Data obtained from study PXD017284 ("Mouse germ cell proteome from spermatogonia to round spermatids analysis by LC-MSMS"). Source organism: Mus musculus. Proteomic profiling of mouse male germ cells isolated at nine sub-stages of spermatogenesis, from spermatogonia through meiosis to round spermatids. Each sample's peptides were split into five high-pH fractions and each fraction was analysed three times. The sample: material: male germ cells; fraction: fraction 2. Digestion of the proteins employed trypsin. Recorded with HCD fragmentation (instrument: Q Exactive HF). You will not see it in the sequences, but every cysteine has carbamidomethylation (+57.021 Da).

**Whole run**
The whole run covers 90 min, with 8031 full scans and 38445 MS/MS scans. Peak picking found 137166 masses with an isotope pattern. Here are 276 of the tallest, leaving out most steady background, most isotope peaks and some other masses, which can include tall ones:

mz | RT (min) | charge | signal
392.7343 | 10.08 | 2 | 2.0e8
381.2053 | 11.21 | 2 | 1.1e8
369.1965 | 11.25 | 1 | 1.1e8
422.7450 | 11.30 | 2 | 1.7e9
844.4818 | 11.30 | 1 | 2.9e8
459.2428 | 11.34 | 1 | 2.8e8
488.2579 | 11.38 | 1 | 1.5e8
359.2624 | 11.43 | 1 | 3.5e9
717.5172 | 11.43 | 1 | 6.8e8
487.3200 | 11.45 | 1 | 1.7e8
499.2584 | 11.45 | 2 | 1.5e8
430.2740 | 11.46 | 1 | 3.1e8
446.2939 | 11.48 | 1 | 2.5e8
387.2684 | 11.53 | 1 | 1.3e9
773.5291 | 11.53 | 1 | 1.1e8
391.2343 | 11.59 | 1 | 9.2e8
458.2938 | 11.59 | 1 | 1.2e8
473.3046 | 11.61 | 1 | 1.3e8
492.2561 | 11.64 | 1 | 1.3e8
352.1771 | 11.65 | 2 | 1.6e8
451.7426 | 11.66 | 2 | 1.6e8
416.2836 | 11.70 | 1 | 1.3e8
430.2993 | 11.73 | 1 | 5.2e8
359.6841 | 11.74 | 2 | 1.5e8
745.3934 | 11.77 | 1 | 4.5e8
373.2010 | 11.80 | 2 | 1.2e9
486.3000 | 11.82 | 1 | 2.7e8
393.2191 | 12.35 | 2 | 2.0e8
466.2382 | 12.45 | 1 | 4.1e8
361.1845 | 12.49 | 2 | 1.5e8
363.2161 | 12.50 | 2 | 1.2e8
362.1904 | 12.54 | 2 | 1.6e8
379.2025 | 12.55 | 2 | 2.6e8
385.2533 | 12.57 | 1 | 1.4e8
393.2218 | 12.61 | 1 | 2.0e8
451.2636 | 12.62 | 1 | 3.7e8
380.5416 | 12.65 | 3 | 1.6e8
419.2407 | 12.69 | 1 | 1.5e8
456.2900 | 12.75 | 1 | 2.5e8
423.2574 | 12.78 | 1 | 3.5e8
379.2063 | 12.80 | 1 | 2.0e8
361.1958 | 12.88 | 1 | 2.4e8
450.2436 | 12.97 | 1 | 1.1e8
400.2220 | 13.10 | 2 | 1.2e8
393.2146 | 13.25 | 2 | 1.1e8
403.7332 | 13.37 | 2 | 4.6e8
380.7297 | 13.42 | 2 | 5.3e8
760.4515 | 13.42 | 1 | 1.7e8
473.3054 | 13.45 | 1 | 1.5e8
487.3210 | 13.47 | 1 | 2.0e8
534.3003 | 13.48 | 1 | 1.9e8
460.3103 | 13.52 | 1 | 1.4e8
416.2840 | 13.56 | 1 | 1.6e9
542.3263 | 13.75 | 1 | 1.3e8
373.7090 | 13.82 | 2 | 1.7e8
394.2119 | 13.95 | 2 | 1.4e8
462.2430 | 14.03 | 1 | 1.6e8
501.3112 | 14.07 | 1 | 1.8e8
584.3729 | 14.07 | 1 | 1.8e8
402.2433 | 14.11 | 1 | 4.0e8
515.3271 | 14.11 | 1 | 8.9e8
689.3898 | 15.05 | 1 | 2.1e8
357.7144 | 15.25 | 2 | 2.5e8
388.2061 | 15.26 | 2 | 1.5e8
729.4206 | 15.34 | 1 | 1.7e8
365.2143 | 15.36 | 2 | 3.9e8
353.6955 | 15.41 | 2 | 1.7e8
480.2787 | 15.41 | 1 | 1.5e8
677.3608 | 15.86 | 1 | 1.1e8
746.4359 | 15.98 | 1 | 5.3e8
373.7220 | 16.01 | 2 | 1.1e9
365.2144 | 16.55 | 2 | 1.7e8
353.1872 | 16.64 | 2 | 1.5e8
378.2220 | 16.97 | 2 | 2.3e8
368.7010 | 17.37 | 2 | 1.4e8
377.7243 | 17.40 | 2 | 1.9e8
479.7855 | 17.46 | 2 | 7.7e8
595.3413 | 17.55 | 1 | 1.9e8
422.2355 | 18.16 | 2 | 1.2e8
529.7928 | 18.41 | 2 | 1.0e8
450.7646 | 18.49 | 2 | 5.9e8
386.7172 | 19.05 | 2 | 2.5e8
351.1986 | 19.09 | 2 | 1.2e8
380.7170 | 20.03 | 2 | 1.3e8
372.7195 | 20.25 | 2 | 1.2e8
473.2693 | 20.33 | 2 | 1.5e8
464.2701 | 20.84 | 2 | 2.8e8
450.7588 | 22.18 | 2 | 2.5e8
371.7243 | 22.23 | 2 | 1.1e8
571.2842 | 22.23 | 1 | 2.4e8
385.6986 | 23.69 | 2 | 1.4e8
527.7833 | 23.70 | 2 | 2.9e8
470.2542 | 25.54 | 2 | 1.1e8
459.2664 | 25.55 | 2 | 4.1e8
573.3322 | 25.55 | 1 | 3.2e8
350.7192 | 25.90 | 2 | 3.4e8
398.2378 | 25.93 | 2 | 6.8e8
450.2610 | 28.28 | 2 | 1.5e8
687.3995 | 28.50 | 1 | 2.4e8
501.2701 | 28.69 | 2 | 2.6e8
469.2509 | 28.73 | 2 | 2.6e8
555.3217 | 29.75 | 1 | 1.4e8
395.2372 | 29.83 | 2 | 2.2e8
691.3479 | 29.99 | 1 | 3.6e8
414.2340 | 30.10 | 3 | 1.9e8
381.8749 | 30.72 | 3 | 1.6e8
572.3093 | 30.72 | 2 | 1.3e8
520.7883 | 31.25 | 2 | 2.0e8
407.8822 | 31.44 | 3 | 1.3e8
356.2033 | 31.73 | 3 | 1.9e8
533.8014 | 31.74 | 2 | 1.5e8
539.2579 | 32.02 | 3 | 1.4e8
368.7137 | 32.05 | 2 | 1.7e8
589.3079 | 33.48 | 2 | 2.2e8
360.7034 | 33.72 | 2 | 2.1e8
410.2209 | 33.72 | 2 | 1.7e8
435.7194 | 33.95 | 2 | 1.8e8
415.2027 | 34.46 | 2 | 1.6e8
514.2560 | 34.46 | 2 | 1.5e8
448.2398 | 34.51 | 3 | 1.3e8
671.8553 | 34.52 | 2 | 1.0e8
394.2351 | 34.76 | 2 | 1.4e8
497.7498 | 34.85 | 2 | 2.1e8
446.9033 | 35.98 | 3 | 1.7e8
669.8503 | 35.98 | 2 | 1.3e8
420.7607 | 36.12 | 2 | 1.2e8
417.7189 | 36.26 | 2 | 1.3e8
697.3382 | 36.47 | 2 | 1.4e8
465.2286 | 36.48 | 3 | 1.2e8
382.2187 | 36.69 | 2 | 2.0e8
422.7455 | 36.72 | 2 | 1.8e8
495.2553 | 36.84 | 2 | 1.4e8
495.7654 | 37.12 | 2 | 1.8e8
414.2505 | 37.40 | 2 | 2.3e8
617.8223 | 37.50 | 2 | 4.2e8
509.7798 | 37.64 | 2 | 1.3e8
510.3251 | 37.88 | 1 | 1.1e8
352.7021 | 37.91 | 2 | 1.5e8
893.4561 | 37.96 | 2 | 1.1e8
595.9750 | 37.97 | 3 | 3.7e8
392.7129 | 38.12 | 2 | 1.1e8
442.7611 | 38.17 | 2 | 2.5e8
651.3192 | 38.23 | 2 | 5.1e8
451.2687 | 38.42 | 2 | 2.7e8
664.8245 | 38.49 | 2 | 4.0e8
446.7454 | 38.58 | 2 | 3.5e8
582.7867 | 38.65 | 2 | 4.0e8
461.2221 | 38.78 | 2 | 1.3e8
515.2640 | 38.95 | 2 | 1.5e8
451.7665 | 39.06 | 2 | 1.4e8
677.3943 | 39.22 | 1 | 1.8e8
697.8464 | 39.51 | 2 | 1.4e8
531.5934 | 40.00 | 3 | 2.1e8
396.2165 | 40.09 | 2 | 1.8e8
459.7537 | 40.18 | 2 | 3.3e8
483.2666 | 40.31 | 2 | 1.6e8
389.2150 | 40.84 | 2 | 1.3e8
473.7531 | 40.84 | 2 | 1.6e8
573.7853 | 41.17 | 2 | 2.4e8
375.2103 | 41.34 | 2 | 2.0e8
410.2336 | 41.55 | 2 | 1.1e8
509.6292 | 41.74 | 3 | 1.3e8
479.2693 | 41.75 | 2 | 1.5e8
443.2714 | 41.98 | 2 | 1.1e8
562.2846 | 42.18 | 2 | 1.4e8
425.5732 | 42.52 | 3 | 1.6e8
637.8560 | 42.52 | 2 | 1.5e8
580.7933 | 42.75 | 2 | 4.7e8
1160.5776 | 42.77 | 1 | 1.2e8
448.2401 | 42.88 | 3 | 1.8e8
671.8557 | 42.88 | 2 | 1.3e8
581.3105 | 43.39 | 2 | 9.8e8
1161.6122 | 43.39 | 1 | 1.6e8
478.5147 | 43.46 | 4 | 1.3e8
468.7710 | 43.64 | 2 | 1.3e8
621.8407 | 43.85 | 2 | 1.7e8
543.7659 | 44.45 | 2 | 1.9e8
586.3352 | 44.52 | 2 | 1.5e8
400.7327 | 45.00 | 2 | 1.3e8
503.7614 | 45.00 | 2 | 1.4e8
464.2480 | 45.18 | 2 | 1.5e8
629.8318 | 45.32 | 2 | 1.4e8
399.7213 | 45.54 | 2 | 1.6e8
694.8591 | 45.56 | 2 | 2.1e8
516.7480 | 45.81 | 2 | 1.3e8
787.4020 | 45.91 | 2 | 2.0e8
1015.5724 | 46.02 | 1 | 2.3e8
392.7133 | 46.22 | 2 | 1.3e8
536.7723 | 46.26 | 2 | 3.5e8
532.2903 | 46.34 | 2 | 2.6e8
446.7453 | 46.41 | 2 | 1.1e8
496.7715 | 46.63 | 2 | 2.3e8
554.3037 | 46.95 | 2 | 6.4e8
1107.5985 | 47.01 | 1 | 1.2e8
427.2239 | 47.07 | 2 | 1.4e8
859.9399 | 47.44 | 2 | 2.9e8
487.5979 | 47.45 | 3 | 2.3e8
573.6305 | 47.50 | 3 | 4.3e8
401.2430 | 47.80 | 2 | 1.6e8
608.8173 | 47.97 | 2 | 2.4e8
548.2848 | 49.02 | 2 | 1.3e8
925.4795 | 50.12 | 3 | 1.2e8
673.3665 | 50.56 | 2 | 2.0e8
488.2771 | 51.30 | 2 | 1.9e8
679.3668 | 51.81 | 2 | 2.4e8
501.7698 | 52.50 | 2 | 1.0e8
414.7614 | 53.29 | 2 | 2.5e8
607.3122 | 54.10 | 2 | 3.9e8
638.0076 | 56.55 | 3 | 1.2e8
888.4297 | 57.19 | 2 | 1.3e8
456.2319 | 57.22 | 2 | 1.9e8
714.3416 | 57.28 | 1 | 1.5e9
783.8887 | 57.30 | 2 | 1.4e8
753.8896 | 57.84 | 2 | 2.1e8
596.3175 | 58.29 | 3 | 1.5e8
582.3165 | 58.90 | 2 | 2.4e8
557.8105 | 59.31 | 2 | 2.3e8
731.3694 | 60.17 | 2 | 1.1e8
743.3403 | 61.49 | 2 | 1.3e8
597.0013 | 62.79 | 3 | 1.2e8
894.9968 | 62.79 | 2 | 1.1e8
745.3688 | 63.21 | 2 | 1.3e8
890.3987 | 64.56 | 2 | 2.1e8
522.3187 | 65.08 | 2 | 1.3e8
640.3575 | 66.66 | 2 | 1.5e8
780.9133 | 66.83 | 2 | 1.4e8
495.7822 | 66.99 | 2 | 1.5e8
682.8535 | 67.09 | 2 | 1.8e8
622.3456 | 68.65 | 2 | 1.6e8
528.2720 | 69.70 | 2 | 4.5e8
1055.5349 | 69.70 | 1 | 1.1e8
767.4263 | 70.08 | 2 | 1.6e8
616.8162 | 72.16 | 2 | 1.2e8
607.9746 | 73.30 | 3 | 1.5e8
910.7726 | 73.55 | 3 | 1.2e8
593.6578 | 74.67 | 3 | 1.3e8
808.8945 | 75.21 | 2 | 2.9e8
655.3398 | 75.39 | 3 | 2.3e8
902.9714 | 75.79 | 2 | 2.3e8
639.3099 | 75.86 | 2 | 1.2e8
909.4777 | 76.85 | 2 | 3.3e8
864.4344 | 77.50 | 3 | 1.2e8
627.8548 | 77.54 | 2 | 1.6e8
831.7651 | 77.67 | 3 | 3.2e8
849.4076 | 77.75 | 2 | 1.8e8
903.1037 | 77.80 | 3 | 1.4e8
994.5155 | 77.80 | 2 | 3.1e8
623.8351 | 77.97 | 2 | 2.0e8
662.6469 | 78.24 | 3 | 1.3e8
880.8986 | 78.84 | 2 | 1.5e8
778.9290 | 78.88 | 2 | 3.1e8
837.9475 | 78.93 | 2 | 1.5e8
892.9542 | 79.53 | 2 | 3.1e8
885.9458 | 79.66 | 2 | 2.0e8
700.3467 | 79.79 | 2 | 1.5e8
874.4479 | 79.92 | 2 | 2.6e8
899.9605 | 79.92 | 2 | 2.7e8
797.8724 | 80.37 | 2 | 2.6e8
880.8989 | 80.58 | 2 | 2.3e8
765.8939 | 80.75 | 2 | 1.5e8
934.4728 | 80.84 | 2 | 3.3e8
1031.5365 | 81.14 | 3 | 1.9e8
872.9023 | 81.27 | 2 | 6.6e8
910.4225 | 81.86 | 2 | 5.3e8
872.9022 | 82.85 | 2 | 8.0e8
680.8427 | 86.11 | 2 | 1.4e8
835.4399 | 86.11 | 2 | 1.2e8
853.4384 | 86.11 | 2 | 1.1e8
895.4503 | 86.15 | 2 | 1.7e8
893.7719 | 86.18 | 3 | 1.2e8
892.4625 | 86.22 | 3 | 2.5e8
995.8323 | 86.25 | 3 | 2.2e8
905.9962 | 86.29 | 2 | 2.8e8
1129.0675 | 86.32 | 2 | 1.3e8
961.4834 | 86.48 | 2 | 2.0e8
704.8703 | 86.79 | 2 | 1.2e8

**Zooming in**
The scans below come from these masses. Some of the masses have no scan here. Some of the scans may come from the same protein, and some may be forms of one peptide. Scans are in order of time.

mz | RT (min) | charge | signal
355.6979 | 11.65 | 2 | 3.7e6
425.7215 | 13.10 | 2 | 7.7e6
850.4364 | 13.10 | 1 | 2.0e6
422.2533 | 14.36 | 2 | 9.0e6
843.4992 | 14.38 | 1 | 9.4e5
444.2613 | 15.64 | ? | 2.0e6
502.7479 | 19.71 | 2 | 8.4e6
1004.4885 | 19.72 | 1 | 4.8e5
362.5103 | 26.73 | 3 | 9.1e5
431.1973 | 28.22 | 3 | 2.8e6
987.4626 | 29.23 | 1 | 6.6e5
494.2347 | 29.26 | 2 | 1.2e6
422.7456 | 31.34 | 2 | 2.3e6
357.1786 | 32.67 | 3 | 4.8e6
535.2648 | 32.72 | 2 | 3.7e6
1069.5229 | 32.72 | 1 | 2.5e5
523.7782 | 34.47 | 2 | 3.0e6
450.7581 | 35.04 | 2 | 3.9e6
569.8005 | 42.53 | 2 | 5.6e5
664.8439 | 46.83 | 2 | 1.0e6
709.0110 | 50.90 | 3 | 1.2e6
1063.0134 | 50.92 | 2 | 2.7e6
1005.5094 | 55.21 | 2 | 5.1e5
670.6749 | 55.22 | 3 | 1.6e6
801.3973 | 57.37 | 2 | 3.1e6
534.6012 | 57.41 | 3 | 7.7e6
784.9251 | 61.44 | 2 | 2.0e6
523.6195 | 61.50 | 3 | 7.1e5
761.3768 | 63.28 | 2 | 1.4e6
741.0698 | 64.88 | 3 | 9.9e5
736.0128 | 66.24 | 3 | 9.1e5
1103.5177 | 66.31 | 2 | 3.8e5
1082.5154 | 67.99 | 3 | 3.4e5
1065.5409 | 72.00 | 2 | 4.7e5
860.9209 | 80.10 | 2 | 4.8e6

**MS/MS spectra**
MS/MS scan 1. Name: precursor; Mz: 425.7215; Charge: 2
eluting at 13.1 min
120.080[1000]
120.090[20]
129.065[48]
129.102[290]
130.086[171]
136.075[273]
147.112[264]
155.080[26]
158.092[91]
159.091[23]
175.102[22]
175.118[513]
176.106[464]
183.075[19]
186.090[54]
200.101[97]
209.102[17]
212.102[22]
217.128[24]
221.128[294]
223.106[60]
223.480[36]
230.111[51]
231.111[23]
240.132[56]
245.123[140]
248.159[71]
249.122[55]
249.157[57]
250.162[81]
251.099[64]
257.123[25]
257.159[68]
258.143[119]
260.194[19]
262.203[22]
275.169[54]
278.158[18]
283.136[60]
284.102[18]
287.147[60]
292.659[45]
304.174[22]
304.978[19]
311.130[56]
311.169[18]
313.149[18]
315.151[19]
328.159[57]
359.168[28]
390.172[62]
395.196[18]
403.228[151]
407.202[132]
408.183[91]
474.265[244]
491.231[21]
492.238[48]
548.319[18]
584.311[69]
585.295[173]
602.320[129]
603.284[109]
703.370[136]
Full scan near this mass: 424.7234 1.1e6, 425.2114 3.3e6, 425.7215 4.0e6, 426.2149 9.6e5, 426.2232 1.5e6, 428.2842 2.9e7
What each peak is:
120.080,imm(F)
129.065,int. AG
129.102,y1-H2O
130.086,y1-NH3
147.112,y1
200.101,int. QA
212.102,int. TQ-H2O
221.128,a2
230.111,int. TQ
231.111,b2-H2O
249.122,b2
257.123,int. QAG
257.159,y2-H2O
258.143,y2-NH3
275.169,y2
328.159,int. QAGA
359.168,b3-H2O
403.228,y4
474.265,y5
585.295,y6-NH3
602.320,y6
703.370,y7
Proposed peptide: FTQAGAQK
Estimated confidence: 99%

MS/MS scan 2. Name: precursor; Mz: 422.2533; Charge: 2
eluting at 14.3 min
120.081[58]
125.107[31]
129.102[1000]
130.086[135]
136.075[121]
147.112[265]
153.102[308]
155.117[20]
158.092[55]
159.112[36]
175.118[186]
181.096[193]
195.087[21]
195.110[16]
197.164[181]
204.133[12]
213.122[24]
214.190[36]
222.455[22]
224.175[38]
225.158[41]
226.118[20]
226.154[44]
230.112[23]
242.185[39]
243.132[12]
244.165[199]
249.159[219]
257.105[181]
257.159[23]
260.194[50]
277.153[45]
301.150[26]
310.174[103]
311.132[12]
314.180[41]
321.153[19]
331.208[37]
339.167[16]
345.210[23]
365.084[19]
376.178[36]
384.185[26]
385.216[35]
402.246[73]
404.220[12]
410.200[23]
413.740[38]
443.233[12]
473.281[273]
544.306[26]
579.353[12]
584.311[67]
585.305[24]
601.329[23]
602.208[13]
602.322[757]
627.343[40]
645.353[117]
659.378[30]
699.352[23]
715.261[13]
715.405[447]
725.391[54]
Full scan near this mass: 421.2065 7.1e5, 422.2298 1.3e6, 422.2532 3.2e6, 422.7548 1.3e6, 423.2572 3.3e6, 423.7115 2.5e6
What each peak is:
158.092,y1-NH3
175.118,y1
213.122,b4-NH3++
214.190,a2
224.175,b2-H2O
225.158,b2-NH3
242.185,b2
277.153,b6-NH3++
314.180,y3-NH3
331.208,y3
385.216,y4-NH3
402.246,y4
413.740,precursor-NH3++
473.281,y5
584.311,y6-H2O
602.322,y6
715.405,y7
Proposed peptide: KIEAAGVR
Estimated confidence: 99%

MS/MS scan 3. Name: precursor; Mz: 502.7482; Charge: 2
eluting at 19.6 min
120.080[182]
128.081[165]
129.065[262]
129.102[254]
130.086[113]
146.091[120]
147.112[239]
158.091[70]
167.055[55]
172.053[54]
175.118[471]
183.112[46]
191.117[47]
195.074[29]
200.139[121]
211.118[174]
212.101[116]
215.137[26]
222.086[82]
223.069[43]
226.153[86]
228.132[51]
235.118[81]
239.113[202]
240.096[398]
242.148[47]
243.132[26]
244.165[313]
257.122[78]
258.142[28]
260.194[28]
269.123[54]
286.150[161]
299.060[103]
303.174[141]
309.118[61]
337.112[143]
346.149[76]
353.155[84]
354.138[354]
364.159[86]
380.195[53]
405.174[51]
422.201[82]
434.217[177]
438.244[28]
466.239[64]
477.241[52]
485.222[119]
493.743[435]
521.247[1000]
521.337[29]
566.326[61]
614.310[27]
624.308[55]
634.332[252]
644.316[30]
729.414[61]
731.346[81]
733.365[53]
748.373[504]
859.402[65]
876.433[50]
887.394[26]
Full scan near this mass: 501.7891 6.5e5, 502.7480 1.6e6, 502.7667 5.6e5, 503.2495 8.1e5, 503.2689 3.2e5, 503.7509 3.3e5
What each peak is:
158.091,y1-NH3
175.118,y1
200.139,int. NI-CO
228.132,int. NI
239.113,b2-H2O
240.096,b2-NH3
257.122,b2
286.150,y2-NH3
303.174,y2
353.155,b3-H2O
354.138,b3-NH3
434.217,y3
466.239,b4-H2O
493.743,precursor-H2O++
521.247,y4
634.332,y5
731.346,y6-NH3
748.373,y6
859.402,y7-NH3
876.433,y7
Proposed peptide: QQNISMQR
Estimated confidence: 99%

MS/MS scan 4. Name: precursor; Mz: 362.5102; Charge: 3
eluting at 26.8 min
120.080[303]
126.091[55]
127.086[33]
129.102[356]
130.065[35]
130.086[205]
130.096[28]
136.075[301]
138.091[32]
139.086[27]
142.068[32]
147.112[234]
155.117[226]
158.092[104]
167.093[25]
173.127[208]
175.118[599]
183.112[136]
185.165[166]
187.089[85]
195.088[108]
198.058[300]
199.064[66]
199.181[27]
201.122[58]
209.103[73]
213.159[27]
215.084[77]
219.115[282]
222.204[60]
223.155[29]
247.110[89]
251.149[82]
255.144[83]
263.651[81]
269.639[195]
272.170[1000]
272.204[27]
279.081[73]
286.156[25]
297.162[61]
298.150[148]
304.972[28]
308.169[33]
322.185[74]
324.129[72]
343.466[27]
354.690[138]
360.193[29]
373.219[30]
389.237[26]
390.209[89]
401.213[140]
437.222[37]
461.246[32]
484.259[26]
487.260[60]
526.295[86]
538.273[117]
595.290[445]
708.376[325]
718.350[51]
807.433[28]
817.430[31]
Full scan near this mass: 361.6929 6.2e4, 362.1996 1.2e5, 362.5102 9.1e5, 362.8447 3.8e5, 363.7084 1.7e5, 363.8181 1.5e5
What each peak is:
158.092,y1-NH3
167.093,int. GH-CO
175.118,y1
185.165,int. VL-CO
195.088,int. GH
213.159,int. VL
215.084,b2-CH4SO
255.144,y2-NH3
269.639,y4++
272.170,y2
279.081,b2
298.150,y5++
308.169,int. LGH
324.129,int. GHE
354.690,y6++
401.213,y3
484.259,b5-CH4SO
538.273,y4
595.290,y5
708.376,y6
Proposed peptide: M[Oxidation]MVLGHEPR
Estimated confidence: 60%
Alternatives: MM[Oxidation]VLGHEPR (40%)
Too few site-determining ions to place the modification firmly.

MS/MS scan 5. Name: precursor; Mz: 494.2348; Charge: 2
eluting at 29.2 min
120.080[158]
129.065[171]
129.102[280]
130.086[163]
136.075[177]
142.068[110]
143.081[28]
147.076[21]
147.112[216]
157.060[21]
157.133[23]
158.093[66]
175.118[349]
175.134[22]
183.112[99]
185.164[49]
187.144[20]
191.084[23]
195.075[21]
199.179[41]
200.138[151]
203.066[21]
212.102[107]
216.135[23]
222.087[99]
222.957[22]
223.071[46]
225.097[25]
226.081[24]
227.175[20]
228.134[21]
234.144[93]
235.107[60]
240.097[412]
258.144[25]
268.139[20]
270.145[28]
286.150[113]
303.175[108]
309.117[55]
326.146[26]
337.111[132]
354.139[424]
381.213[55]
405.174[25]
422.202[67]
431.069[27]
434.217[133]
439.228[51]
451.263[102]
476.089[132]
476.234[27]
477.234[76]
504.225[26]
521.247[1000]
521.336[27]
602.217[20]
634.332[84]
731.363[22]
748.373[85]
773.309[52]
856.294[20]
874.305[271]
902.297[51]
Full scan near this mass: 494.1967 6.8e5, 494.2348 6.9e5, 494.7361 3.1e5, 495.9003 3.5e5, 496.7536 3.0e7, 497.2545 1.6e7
Relative to scan 3, this peptide measures about 17.03 Da lighter. Shared peaks include that scan's y1, y2, y3, y4, y5 and y6. Moved by the same mass: scan 3's b2 to 240.097.
What each peak is:
158.093,y1-NH3
175.118,y1
200.138,int. NI-CO
212.102,a2
222.087,b2-H2O
223.071,b2-NH3
228.134,int. NI
240.097,b2
286.150,y2-NH3
303.175,y2
326.146,a3
337.111,b3-NH3
354.139,b3
434.217,y3
504.225,y4-NH3
521.247,y4
634.332,y5
748.373,y6
Proposed peptide: [Gln->pyro-Glu]-QQNISMQR
Estimated confidence: 99%

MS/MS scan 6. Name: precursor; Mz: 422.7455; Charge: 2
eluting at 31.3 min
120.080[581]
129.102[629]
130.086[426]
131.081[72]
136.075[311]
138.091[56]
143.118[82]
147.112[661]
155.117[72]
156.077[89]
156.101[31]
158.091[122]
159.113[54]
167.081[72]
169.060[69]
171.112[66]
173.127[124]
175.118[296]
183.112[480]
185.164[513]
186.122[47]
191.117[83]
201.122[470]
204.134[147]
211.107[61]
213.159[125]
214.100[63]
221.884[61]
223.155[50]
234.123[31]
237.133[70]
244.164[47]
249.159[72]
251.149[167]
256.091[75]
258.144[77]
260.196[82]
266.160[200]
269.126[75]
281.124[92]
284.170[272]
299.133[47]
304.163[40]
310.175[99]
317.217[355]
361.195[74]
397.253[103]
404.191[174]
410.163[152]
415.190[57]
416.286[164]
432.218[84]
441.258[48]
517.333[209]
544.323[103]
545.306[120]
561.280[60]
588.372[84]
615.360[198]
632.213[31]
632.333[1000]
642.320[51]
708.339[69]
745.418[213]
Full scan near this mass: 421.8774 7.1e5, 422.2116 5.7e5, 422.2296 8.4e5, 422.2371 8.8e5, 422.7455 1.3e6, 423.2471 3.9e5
What each peak is:
158.091,y1-NH3
175.118,y1
185.164,a2
213.159,b2
304.163,y2
415.190,y3-NH3
432.218,y3
545.306,y4
632.333,y5
745.418,y6
Proposed peptide: VLSLQER
Estimated confidence: 99%

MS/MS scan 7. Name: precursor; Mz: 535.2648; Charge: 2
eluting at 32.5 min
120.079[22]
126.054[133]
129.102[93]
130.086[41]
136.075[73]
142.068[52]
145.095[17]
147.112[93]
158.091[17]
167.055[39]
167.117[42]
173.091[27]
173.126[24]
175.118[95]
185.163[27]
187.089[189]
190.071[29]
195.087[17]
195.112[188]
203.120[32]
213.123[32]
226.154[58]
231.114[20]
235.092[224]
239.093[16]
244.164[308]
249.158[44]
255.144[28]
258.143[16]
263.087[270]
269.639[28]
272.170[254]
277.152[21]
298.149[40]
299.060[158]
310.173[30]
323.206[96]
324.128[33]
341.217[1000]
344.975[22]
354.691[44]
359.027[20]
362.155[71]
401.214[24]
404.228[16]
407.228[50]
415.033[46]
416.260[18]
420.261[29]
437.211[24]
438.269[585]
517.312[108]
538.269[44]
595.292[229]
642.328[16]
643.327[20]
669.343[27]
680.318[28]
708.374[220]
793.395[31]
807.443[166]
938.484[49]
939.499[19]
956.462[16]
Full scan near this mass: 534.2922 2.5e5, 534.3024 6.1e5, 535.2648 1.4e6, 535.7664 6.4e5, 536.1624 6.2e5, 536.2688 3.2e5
What each peak is:
158.091,y1-NH3
175.118,y1
235.092,a2
255.144,y2-NH3
263.087,b2
269.639,y4++
272.170,y2
298.149,y5++
324.128,int. GHE
354.691,y6++
362.155,b3
401.214,y3
404.228,y7++
437.211,int. LGHE
538.269,y4
595.292,y5
708.374,y6
807.443,y7
938.484,y8
Proposed peptide: MMVLGHEPR
Estimated confidence: 99%

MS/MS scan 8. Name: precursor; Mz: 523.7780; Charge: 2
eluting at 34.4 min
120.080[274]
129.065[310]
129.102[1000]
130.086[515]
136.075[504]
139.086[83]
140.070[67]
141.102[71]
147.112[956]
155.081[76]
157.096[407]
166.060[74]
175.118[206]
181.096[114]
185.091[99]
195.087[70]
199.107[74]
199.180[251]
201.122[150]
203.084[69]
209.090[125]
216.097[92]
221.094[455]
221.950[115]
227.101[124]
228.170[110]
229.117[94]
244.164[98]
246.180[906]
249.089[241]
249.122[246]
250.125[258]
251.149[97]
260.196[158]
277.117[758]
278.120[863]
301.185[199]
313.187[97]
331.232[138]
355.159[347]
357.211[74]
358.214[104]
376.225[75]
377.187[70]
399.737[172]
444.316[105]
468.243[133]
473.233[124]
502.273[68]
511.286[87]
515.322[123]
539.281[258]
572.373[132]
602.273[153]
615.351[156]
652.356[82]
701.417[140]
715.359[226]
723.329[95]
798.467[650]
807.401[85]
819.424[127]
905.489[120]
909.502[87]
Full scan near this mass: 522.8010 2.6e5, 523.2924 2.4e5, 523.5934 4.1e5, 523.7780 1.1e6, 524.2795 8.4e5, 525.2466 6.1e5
What each peak is:
129.102,y1-H2O
130.086,y1-NH3
147.112,y1
185.091,b2-CH4SO
221.094,a2
249.089,b2
260.196,y2
313.187,int. QLA
331.232,y3
355.159,int. PEQ
399.737,y7++
444.316,y4
468.243,int. PEQL
539.281,int. PEQLA
572.373,y5
701.417,y6
798.467,y7
Proposed peptide: M[Oxidation]TPEQLAIK
Estimated confidence: 99%

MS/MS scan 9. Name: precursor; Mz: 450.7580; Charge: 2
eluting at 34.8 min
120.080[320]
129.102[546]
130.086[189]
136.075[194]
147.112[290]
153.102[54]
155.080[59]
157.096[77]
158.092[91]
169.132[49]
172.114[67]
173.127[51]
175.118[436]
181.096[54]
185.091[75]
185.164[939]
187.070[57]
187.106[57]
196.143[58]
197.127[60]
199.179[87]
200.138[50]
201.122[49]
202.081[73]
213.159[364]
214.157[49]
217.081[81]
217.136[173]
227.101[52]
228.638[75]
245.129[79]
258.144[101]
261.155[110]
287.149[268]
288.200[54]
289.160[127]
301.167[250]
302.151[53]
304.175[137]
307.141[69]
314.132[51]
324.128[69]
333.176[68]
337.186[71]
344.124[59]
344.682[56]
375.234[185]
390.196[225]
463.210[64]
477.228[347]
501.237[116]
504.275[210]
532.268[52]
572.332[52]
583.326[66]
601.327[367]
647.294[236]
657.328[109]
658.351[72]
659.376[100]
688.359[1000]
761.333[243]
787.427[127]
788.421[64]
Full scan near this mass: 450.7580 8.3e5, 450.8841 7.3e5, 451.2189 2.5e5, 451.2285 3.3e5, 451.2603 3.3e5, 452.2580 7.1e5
What each peak is:
157.096,int. SP-CO
158.092,y1-NH3
173.127,int. SI-CO
175.118,y1
185.091,int. SP
185.164,a2
187.106,int. VS
201.122,int. SI
213.159,b2
217.081,int. ES
227.101,int. PE
288.200,y2
301.167,y5++
314.132,int. SPE
344.682,y6++
375.234,y3
504.275,y4
601.327,y5
688.359,y6
787.427,y7
Proposed peptide: LVSPESIR
Estimated confidence: 99%
Likely interfering peptide: FRPMDNLSGGEK [z=3] - y1 147.112, b2 304.175, y3 333.176, y4 390.196, y5 477.228, b4 532.268, b5 647.294, b6 761.333

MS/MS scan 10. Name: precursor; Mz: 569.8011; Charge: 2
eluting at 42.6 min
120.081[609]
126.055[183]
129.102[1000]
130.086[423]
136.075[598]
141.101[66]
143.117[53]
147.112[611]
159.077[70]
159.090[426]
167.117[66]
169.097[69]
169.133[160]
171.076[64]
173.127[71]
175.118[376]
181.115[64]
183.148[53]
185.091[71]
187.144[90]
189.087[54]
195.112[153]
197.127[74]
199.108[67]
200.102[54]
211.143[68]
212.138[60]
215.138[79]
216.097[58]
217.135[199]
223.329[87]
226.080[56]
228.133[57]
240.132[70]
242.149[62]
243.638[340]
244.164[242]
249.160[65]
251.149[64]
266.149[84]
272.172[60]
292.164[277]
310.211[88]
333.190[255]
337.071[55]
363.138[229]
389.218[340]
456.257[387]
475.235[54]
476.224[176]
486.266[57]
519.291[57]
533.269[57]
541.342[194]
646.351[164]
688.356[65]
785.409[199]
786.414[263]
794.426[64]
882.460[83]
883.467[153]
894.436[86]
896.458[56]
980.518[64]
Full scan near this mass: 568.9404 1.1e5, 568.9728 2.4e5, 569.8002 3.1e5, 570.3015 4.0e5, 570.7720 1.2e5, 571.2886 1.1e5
What each peak is:
129.102,y1-H2O
130.086,y1-NH3
147.112,y1
159.090,imm(W)
226.080,b2-NH3
333.190,y2
363.138,b3-NH3
475.235,b4-H2O
476.224,b4-NH3
533.269,y4
646.351,y5
Proposed peptide: QNHLLAEWK
Estimated confidence: 98%

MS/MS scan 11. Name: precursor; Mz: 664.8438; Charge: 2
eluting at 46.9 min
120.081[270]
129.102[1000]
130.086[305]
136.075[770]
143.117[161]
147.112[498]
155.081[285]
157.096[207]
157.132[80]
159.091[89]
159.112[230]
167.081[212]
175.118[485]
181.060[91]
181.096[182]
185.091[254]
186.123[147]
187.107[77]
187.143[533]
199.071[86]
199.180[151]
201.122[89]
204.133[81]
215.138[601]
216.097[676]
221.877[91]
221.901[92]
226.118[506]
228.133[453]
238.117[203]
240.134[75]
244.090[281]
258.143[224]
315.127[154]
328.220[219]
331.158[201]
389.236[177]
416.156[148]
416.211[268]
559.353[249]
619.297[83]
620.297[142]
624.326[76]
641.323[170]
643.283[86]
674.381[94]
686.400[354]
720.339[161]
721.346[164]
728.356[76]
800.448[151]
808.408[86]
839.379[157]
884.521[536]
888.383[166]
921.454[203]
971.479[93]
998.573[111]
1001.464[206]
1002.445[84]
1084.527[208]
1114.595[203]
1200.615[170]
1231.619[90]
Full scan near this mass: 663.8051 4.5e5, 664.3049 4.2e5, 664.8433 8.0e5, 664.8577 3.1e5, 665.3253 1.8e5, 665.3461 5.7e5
What each peak is:
129.102,y1-H2O
130.086,y1-NH3
147.112,y1
186.123,y2-H2O
187.107,y2-NH3
187.143,a2
204.133,y2
215.138,b2
328.220,b3
416.211,y4
641.323,y6
728.356,y7
888.383,y8
1001.464,y9
Proposed peptide: TLLLCSPQPDGK
Estimated confidence: 99%

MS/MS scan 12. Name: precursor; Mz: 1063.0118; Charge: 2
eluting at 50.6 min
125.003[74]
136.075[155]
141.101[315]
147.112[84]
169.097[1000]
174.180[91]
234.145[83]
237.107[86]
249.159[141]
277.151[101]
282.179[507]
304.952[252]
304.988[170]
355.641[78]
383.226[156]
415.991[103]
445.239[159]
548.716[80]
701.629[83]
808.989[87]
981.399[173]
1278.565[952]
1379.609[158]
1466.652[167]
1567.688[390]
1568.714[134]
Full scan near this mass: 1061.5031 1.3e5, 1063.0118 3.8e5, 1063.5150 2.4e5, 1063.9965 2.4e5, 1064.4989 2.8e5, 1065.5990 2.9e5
What each peak is:
136.075,imm(Y)
141.101,int. PA-CO
147.112,y1
169.097,int. PA
234.145,y2
249.159,a2
277.151,b2
282.179,int. LPA
383.226,int. PAIT
445.239,b4
981.399,y9
1278.565,y12
1379.609,y13
1466.652,y14
1567.688,y15
Proposed peptide: YLPAITSTPTVNENDSSTSK
Estimated confidence: 90%

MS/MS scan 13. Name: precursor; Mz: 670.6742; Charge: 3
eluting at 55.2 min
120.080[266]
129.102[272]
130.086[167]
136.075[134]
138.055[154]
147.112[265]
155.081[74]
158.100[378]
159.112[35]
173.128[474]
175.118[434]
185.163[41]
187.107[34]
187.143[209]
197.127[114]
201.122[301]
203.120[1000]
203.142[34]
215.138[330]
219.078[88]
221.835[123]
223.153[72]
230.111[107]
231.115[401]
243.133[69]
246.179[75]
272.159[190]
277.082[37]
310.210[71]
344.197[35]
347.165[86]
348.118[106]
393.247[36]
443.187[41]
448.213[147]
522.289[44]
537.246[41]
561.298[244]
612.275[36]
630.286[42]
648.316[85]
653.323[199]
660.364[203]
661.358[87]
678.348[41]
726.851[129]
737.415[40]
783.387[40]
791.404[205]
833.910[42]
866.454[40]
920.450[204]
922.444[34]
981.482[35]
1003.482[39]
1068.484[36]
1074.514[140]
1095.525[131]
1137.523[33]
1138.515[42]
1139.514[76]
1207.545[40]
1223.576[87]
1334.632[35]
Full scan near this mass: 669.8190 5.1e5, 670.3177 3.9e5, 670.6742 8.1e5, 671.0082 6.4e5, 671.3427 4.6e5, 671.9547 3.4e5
What each peak is:
120.080,imm(F)
129.102,y1-H2O
130.086,y1-NH3
147.112,y1
197.127,y3++
203.120,a2
231.115,b2
246.179,y2
344.197,b3
393.247,y3
522.289,y4
726.851,y12++
737.415,y6
783.387,y13++
833.910,y14++
866.454,y7
981.482,y8
1095.525,y9
1223.576,y10
Proposed peptide: MVLTLTQQNDESKEFVK
Estimated confidence: 99%

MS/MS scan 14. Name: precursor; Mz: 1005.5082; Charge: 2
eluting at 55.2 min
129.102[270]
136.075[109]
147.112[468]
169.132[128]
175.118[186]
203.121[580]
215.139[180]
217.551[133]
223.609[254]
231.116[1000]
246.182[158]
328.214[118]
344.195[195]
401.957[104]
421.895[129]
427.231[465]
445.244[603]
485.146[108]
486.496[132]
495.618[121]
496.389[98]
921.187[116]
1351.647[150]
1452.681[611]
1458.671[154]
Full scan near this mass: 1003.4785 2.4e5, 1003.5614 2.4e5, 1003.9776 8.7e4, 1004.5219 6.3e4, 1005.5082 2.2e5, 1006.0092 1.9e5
Same neutral mass as scan 13, in a different charge state and at about the same time. The peaks in common include scan 13's b2, b3, y1 and y2.
What each peak is:
129.102,y1-H2O
147.112,y1
203.121,a2
215.139,int. LT
231.116,b2
246.182,y2
344.195,b3
427.231,b4-H2O
445.244,b4
1351.647,y11
1452.681,y12
Proposed peptide: MVLTLTQQNDESKEFVK
Estimated confidence: 90%

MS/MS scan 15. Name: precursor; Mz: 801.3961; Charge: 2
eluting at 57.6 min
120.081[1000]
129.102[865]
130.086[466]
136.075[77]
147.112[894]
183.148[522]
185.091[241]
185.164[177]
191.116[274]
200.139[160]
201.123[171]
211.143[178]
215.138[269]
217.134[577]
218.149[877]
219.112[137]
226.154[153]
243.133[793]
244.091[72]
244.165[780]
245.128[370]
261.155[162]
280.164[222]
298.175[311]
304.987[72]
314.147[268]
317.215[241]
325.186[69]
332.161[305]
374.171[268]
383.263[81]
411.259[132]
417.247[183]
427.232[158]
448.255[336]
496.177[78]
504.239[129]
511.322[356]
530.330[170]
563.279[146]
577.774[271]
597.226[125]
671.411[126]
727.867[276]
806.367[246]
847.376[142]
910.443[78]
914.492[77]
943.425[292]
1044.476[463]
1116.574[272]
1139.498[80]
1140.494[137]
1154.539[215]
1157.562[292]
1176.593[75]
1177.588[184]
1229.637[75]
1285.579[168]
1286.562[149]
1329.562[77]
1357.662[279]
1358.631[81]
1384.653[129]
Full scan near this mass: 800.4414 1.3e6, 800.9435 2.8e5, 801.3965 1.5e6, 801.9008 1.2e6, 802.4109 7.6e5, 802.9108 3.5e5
What each peak is:
120.081,imm(F)
129.102,y1-H2O
130.086,y1-NH3
147.112,y1
185.091,int. PS
200.139,y2-H2O
201.123,y2-NH3
215.138,int. LT
217.134,a2
218.149,y2
244.091,int. NE
245.128,b2
280.164,int. PSL-H2O
298.175,int. PSL
314.147,b3-H2O
317.215,y3
332.161,b3
411.259,int. PSLL
427.232,b4-H2O
448.255,y4
496.177,int. HNEN[Deamidated]
563.279,y5
577.774,b10++
727.867,y13++
806.367,y7
943.425,y8
1044.476,y9
1154.539,b10
1157.562,y10
1285.579,b11
1357.662,y12
1384.653,b12
Proposed peptide: FPSLLTHNEN[Deamidated]MVAK
Estimated confidence: 95%

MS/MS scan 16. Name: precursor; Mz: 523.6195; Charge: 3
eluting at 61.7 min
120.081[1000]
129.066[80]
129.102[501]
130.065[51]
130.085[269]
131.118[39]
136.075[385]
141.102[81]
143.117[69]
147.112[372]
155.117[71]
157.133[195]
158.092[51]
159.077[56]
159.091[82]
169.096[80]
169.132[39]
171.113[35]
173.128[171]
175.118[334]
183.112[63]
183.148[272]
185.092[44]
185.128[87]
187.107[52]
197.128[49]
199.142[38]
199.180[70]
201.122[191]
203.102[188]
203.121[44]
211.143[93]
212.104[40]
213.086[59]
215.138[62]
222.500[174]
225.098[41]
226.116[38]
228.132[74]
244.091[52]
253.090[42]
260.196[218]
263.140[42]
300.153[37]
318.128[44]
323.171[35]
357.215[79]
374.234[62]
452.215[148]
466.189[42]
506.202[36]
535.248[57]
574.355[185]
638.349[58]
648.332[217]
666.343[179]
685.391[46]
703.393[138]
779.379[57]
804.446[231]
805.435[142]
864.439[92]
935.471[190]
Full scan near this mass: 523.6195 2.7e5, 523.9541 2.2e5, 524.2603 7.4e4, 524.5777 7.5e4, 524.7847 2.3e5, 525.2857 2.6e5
What each peak is:
129.102,y1-H2O
130.085,y1-NH3
147.112,y1
183.148,a2
211.143,b2
226.116,int. PAG
260.196,y2
318.128,int. TES
323.171,int. PPAG
357.215,y3-NH3
374.234,y3
452.215,int. PPAGE
574.355,y5
638.349,a7
648.332,b7-H2O
666.343,b7
685.391,y6-H2O
703.393,y6
804.446,y7
Proposed peptide: LPPAGETVTESLNLK
Estimated confidence: 99%

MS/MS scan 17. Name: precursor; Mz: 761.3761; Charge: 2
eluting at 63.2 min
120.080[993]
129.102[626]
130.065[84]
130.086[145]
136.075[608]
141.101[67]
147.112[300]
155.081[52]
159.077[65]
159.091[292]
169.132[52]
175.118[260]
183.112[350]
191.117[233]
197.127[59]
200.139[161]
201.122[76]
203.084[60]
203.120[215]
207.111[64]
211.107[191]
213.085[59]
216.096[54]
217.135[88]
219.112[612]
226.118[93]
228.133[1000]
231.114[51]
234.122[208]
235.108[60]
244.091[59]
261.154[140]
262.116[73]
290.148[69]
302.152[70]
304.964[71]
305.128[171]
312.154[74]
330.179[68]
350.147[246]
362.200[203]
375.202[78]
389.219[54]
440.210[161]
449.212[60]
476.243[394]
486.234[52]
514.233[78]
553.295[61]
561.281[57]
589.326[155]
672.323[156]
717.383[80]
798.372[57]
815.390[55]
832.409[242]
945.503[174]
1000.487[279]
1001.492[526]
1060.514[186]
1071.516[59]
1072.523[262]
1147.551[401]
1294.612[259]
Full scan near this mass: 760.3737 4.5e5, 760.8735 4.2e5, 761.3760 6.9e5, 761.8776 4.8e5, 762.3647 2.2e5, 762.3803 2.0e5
What each peak is:
120.080,imm(F)
129.102,y1-H2O
130.086,y1-NH3
147.112,y1
200.139,a2
207.111,int. FS-CO
211.107,b2-NH3
216.096,int. NT
228.133,b2
234.122,int. NF-CO
235.108,int. FS
244.091,int. DQ
261.154,y2
262.116,int. NF
362.200,y3
375.202,b3
476.243,y4
589.326,y5
717.383,y6
815.390,y7-NH3
832.409,y7
945.503,y8
1060.514,y9
1147.551,y10
1294.612,y11
Proposed peptide: INFSDLDQINTNK
Estimated confidence: 99%

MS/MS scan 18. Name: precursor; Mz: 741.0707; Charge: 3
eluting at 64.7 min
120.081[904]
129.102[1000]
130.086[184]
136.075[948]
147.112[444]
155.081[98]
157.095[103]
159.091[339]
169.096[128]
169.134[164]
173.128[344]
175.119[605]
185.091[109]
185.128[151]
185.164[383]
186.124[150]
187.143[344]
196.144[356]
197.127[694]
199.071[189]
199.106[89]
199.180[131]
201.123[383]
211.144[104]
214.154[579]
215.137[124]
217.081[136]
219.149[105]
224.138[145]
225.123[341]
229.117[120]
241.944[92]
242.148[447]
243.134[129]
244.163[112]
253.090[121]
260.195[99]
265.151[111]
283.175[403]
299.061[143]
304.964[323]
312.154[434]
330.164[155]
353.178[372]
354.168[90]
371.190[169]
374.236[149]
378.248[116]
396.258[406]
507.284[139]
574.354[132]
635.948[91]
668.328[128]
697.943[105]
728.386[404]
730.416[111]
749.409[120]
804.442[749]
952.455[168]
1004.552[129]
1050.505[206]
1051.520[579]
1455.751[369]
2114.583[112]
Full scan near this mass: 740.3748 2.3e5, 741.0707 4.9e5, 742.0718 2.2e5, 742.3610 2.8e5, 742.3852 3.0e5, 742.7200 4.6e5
Relative to scan 16, the neutral mass is about 652.35 Da heavier. Shared peaks include scan 16's y1, y2, y3, y5 and y7.
What each peak is:
129.102,y1-H2O
130.086,y1-NH3
147.112,y1
214.154,a2
224.138,b2-H2O
225.123,b2-NH3
242.148,b2
244.163,y4++
260.195,y2
283.175,int. PGK
312.154,int. ETV-H2O
330.164,int. ETV
353.178,b3-H2O
354.168,b3-NH3
371.190,b3
374.236,y3
396.258,int. PGKL
507.284,b10-H2O++
574.354,y5
728.386,y14++
749.409,b7-NH3
804.442,y7
1004.552,y9
1455.751,y14
Proposed peptide: QLEPGKLPPAGETVTESLNLK
Estimated confidence: 99%

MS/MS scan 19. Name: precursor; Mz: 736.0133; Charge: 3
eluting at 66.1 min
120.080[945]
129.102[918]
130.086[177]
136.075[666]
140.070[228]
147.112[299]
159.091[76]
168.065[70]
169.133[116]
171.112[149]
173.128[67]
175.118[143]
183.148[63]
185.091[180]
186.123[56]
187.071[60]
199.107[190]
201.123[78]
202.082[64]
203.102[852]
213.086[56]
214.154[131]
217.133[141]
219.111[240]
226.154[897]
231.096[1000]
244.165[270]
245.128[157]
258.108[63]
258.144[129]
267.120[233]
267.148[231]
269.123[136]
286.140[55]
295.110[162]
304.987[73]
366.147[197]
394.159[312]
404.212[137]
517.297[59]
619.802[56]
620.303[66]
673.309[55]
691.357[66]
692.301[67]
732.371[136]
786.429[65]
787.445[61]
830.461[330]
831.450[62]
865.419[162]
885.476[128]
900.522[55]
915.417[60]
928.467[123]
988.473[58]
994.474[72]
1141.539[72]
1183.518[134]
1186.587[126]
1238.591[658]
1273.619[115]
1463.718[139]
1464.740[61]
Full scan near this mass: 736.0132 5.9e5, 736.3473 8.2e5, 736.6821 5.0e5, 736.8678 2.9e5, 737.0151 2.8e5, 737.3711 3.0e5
What each peak is:
120.080,imm(F)
129.102,y1-H2O
130.086,y1-NH3
136.075,imm(Y)
147.112,y1
171.112,int. LG
173.128,int. SL-CO
201.123,int. SL
203.102,a2
213.086,b2-H2O
217.133,int. FP-CO
219.111,int. AF
226.154,int. PK
231.096,b2
245.128,int. FP
258.108,int. GAE
258.144,y2-H2O
295.110,int. YM
366.147,int. YMA
394.159,b3
404.212,y4
517.297,y5
619.802,y12++
620.303,y12++ 13C
691.357,y7
732.371,y14++
865.419,y9
988.473,y18++
994.474,y10
1141.539,y11
1238.591,y12
1463.718,y14
Proposed peptide: TEYMAFPKPFESSSSLGAEK
Estimated confidence: 99%

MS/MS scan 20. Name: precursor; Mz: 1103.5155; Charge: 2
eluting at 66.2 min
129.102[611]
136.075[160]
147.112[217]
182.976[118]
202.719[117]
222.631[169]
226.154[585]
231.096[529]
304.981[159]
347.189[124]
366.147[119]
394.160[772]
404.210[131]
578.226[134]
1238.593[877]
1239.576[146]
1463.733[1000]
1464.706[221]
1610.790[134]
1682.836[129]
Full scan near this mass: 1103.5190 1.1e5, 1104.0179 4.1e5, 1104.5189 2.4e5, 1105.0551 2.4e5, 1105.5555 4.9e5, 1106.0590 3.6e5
The same neutral mass as scan 19, at another charge and at about the same time. Shared peaks include scan 19's b2, b3, y1, y4, y12 and y14.
What each peak is:
129.102,y1-H2O
136.075,imm(Y)
147.112,y1
226.154,int. PK
231.096,b2
347.189,y3
366.147,int. YMA
394.160,b3
404.210,y4
578.226,b5-H2O
1238.593,y12
1463.733,y14
1610.790,y15
Proposed peptide: TEYMAFPKPFESSSSLGAEK
Estimated confidence: 90%

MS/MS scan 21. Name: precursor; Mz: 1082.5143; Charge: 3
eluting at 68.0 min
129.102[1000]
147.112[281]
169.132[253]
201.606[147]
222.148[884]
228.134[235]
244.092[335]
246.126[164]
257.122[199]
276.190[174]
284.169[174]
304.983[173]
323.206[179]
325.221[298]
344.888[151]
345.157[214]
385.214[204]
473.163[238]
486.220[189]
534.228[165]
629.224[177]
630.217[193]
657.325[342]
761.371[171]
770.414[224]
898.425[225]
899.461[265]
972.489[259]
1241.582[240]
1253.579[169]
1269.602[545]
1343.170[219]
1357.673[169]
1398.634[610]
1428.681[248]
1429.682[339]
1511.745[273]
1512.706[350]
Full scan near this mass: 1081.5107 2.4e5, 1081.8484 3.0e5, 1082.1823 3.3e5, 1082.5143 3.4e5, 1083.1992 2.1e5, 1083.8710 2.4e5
What each peak is:
129.102,y1-H2O
147.112,y1
284.169,y2
325.221,int. PVK
385.214,y3
473.163,b4
486.220,b9++
629.224,b6-H2O
657.325,y6
770.414,y7
1269.602,y11
1398.634,y12
1429.682,b25++
1511.745,y13
Proposed peptide: NDQDSSPVKPCYLNILENEQQLNSATHK with an M+3 precursor
Estimated confidence: 90%

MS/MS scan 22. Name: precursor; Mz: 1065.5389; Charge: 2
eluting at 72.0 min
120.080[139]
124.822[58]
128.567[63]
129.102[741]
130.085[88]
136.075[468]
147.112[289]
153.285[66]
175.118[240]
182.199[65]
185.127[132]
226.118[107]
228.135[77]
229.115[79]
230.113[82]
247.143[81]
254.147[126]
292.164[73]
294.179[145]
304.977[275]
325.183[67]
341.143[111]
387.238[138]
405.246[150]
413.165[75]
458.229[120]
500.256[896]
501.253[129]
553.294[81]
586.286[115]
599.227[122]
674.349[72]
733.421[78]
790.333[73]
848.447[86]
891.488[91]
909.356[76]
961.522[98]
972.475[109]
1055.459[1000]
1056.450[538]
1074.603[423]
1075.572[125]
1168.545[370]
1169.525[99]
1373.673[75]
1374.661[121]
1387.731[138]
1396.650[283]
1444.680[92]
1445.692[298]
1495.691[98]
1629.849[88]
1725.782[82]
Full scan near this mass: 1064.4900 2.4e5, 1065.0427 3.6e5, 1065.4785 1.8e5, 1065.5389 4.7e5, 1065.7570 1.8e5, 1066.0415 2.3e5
What each peak is:
120.080,imm(F)
129.102,y1-H2O
130.085,y1-NH3
136.075,imm(Y)
147.112,y1
292.164,b2
294.179,y2
341.143,int. PQD
387.238,b3-H2O
405.246,b3
586.286,y4
599.227,int. PQDEE
733.421,b6
848.447,b7
961.522,b8
1055.459,y8
1074.603,b9
1168.545,y9
1396.650,y11
Proposed peptide: KYLTQVDILPQDEEYFK with an M+1 precursor
Estimated confidence: 99%

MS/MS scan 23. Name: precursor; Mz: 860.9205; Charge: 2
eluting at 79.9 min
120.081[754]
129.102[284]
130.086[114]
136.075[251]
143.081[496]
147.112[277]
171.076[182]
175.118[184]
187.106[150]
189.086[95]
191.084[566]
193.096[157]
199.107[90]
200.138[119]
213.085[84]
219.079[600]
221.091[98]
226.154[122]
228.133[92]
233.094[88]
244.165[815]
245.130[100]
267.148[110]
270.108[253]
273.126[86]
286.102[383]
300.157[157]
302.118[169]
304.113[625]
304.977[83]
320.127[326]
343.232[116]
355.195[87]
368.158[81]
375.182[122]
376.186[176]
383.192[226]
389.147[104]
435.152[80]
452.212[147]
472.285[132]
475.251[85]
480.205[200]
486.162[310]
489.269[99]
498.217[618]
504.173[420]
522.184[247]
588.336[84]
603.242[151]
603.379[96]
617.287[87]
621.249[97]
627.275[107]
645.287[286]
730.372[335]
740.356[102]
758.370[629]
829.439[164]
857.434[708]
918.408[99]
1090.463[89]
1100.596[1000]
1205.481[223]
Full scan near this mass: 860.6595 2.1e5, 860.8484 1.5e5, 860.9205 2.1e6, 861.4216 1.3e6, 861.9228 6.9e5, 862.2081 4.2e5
What each peak is:
120.081,imm(F)
129.102,y1-H2O
130.086,y1-NH3
147.112,y1
191.084,a2
219.079,b2
226.154,y2-H2O
244.165,y2
270.108,int. PGD
286.102,int. TSD-H2O
302.118,b3-H2O
304.113,int. TSD
320.127,b3
343.232,y3
376.186,int. LDF
383.192,int. PGDL
389.147,b4-H2O
435.152,int. MTSD
475.251,int. DFLV
489.269,int. LDFL
498.217,int. PGDLD
504.173,b5-H2O
522.184,b5
603.242,b6-H2O
603.379,y5
621.249,b6
645.287,int. PGDLDF
1100.596,y10
Proposed peptide: SMTSDVPGDLDFLVPK
Estimated confidence: 99%

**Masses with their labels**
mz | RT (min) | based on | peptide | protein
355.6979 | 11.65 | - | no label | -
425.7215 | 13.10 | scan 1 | FTQAGAQK | Znf638
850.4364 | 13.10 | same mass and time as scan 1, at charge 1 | FTQAGAQK | Znf638
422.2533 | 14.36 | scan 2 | KIEAAGVR | Pcm1
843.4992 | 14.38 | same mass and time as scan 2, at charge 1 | KIEAAGVR | Pcm1
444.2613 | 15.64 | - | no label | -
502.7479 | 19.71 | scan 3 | QQNISMQR | Pcm1
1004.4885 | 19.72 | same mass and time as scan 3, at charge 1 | QQNISMQR | Pcm1
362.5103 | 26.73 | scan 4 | M[Oxidation]MVLGHEPR (site uncertain) | Psmd14
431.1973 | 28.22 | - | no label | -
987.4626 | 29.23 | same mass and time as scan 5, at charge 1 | [Gln->pyro-Glu]-QQNISMQR | Pcm1
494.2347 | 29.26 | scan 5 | [Gln->pyro-Glu]-QQNISMQR | Pcm1
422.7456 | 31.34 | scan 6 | VLSLQER | Trip11
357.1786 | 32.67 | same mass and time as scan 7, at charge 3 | MMVLGHEPR | Psmd14
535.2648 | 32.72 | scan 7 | MMVLGHEPR | Psmd14
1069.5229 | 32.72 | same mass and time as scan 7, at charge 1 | MMVLGHEPR | Psmd14
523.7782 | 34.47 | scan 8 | M[Oxidation]TPEQLAIK | Psmd14
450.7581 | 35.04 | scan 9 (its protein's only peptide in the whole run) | LVSPESIR | Polg2 (rests on one peptide)
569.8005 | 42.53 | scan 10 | QNHLLAEWK | Trip11
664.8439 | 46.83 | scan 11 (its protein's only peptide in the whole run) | TLLLCSPQPDGK | Tsen34 (rests on one peptide)
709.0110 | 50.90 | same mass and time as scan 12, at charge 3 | YLPAITSTPTVNENDSSTSK | Pcm1
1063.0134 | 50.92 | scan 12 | YLPAITSTPTVNENDSSTSK | Pcm1
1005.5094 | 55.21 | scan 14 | MVLTLTQQNDESKEFVK | Pcm1
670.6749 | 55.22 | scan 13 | MVLTLTQQNDESKEFVK | Pcm1
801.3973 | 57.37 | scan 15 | FPSLLTHNEN[Deamidated]MVAK | Rpl10a
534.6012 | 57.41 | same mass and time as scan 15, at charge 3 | FPSLLTHNEN[Deamidated]MVAK | Rpl10a
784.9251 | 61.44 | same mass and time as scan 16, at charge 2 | LPPAGETVTESLNLK | Ccdc86
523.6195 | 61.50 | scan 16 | LPPAGETVTESLNLK | Ccdc86
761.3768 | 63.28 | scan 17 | INFSDLDQINTNK | a variant or close relative of Pcm1
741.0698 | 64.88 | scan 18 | QLEPGKLPPAGETVTESLNLK | Ccdc86
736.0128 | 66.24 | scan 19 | TEYMAFPKPFESSSSLGAEK | Pcm1
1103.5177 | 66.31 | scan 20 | TEYMAFPKPFESSSSLGAEK | Pcm1
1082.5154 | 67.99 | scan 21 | NDQDSSPVKPCYLNILENEQQLNSATHK with an M+3 precursor | Pcm1
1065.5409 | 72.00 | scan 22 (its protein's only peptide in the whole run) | KYLTQVDILPQDEEYFK with an M+1 precursor | Hjurp (rests on one peptide)
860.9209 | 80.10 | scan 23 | SMTSDVPGDLDFLVPK | Znf638

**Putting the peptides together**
- Scans 1 and 23: 2 peptides of Zinc finger protein 638 (Znf638, Q61464). These scans cover residues 394-401 and 1892-1907 of its 1960 residues.
- Scans 2, 3, 5, 12, 13, 14, 17, 19, 20 and 21: 7 peptides of Pericentriolar material 1 protein (Pcm1, Q9R0L6) or of its close relatives.
- Scans 4, 7 and 8: 2 peptides of 26S proteasome non-ATPase regulatory subunit 14 (Psmd14, O35593). These scans cover residues 167-175 and 265-273 of its 310 residues.
- Scans 6 and 10: 2 peptides of Thyroid hormone receptor interactor 11 (Trip11, B2RY51). These scans cover residues 1695-1703 and 1713-1719 of its 1976 residues.
- Scans 16 and 18: 2 peptides of Coiled-coil domain-containing protein 86 (Ccdc86, Q9JJ89). These scans cover residues 257-277 of its 426 residues.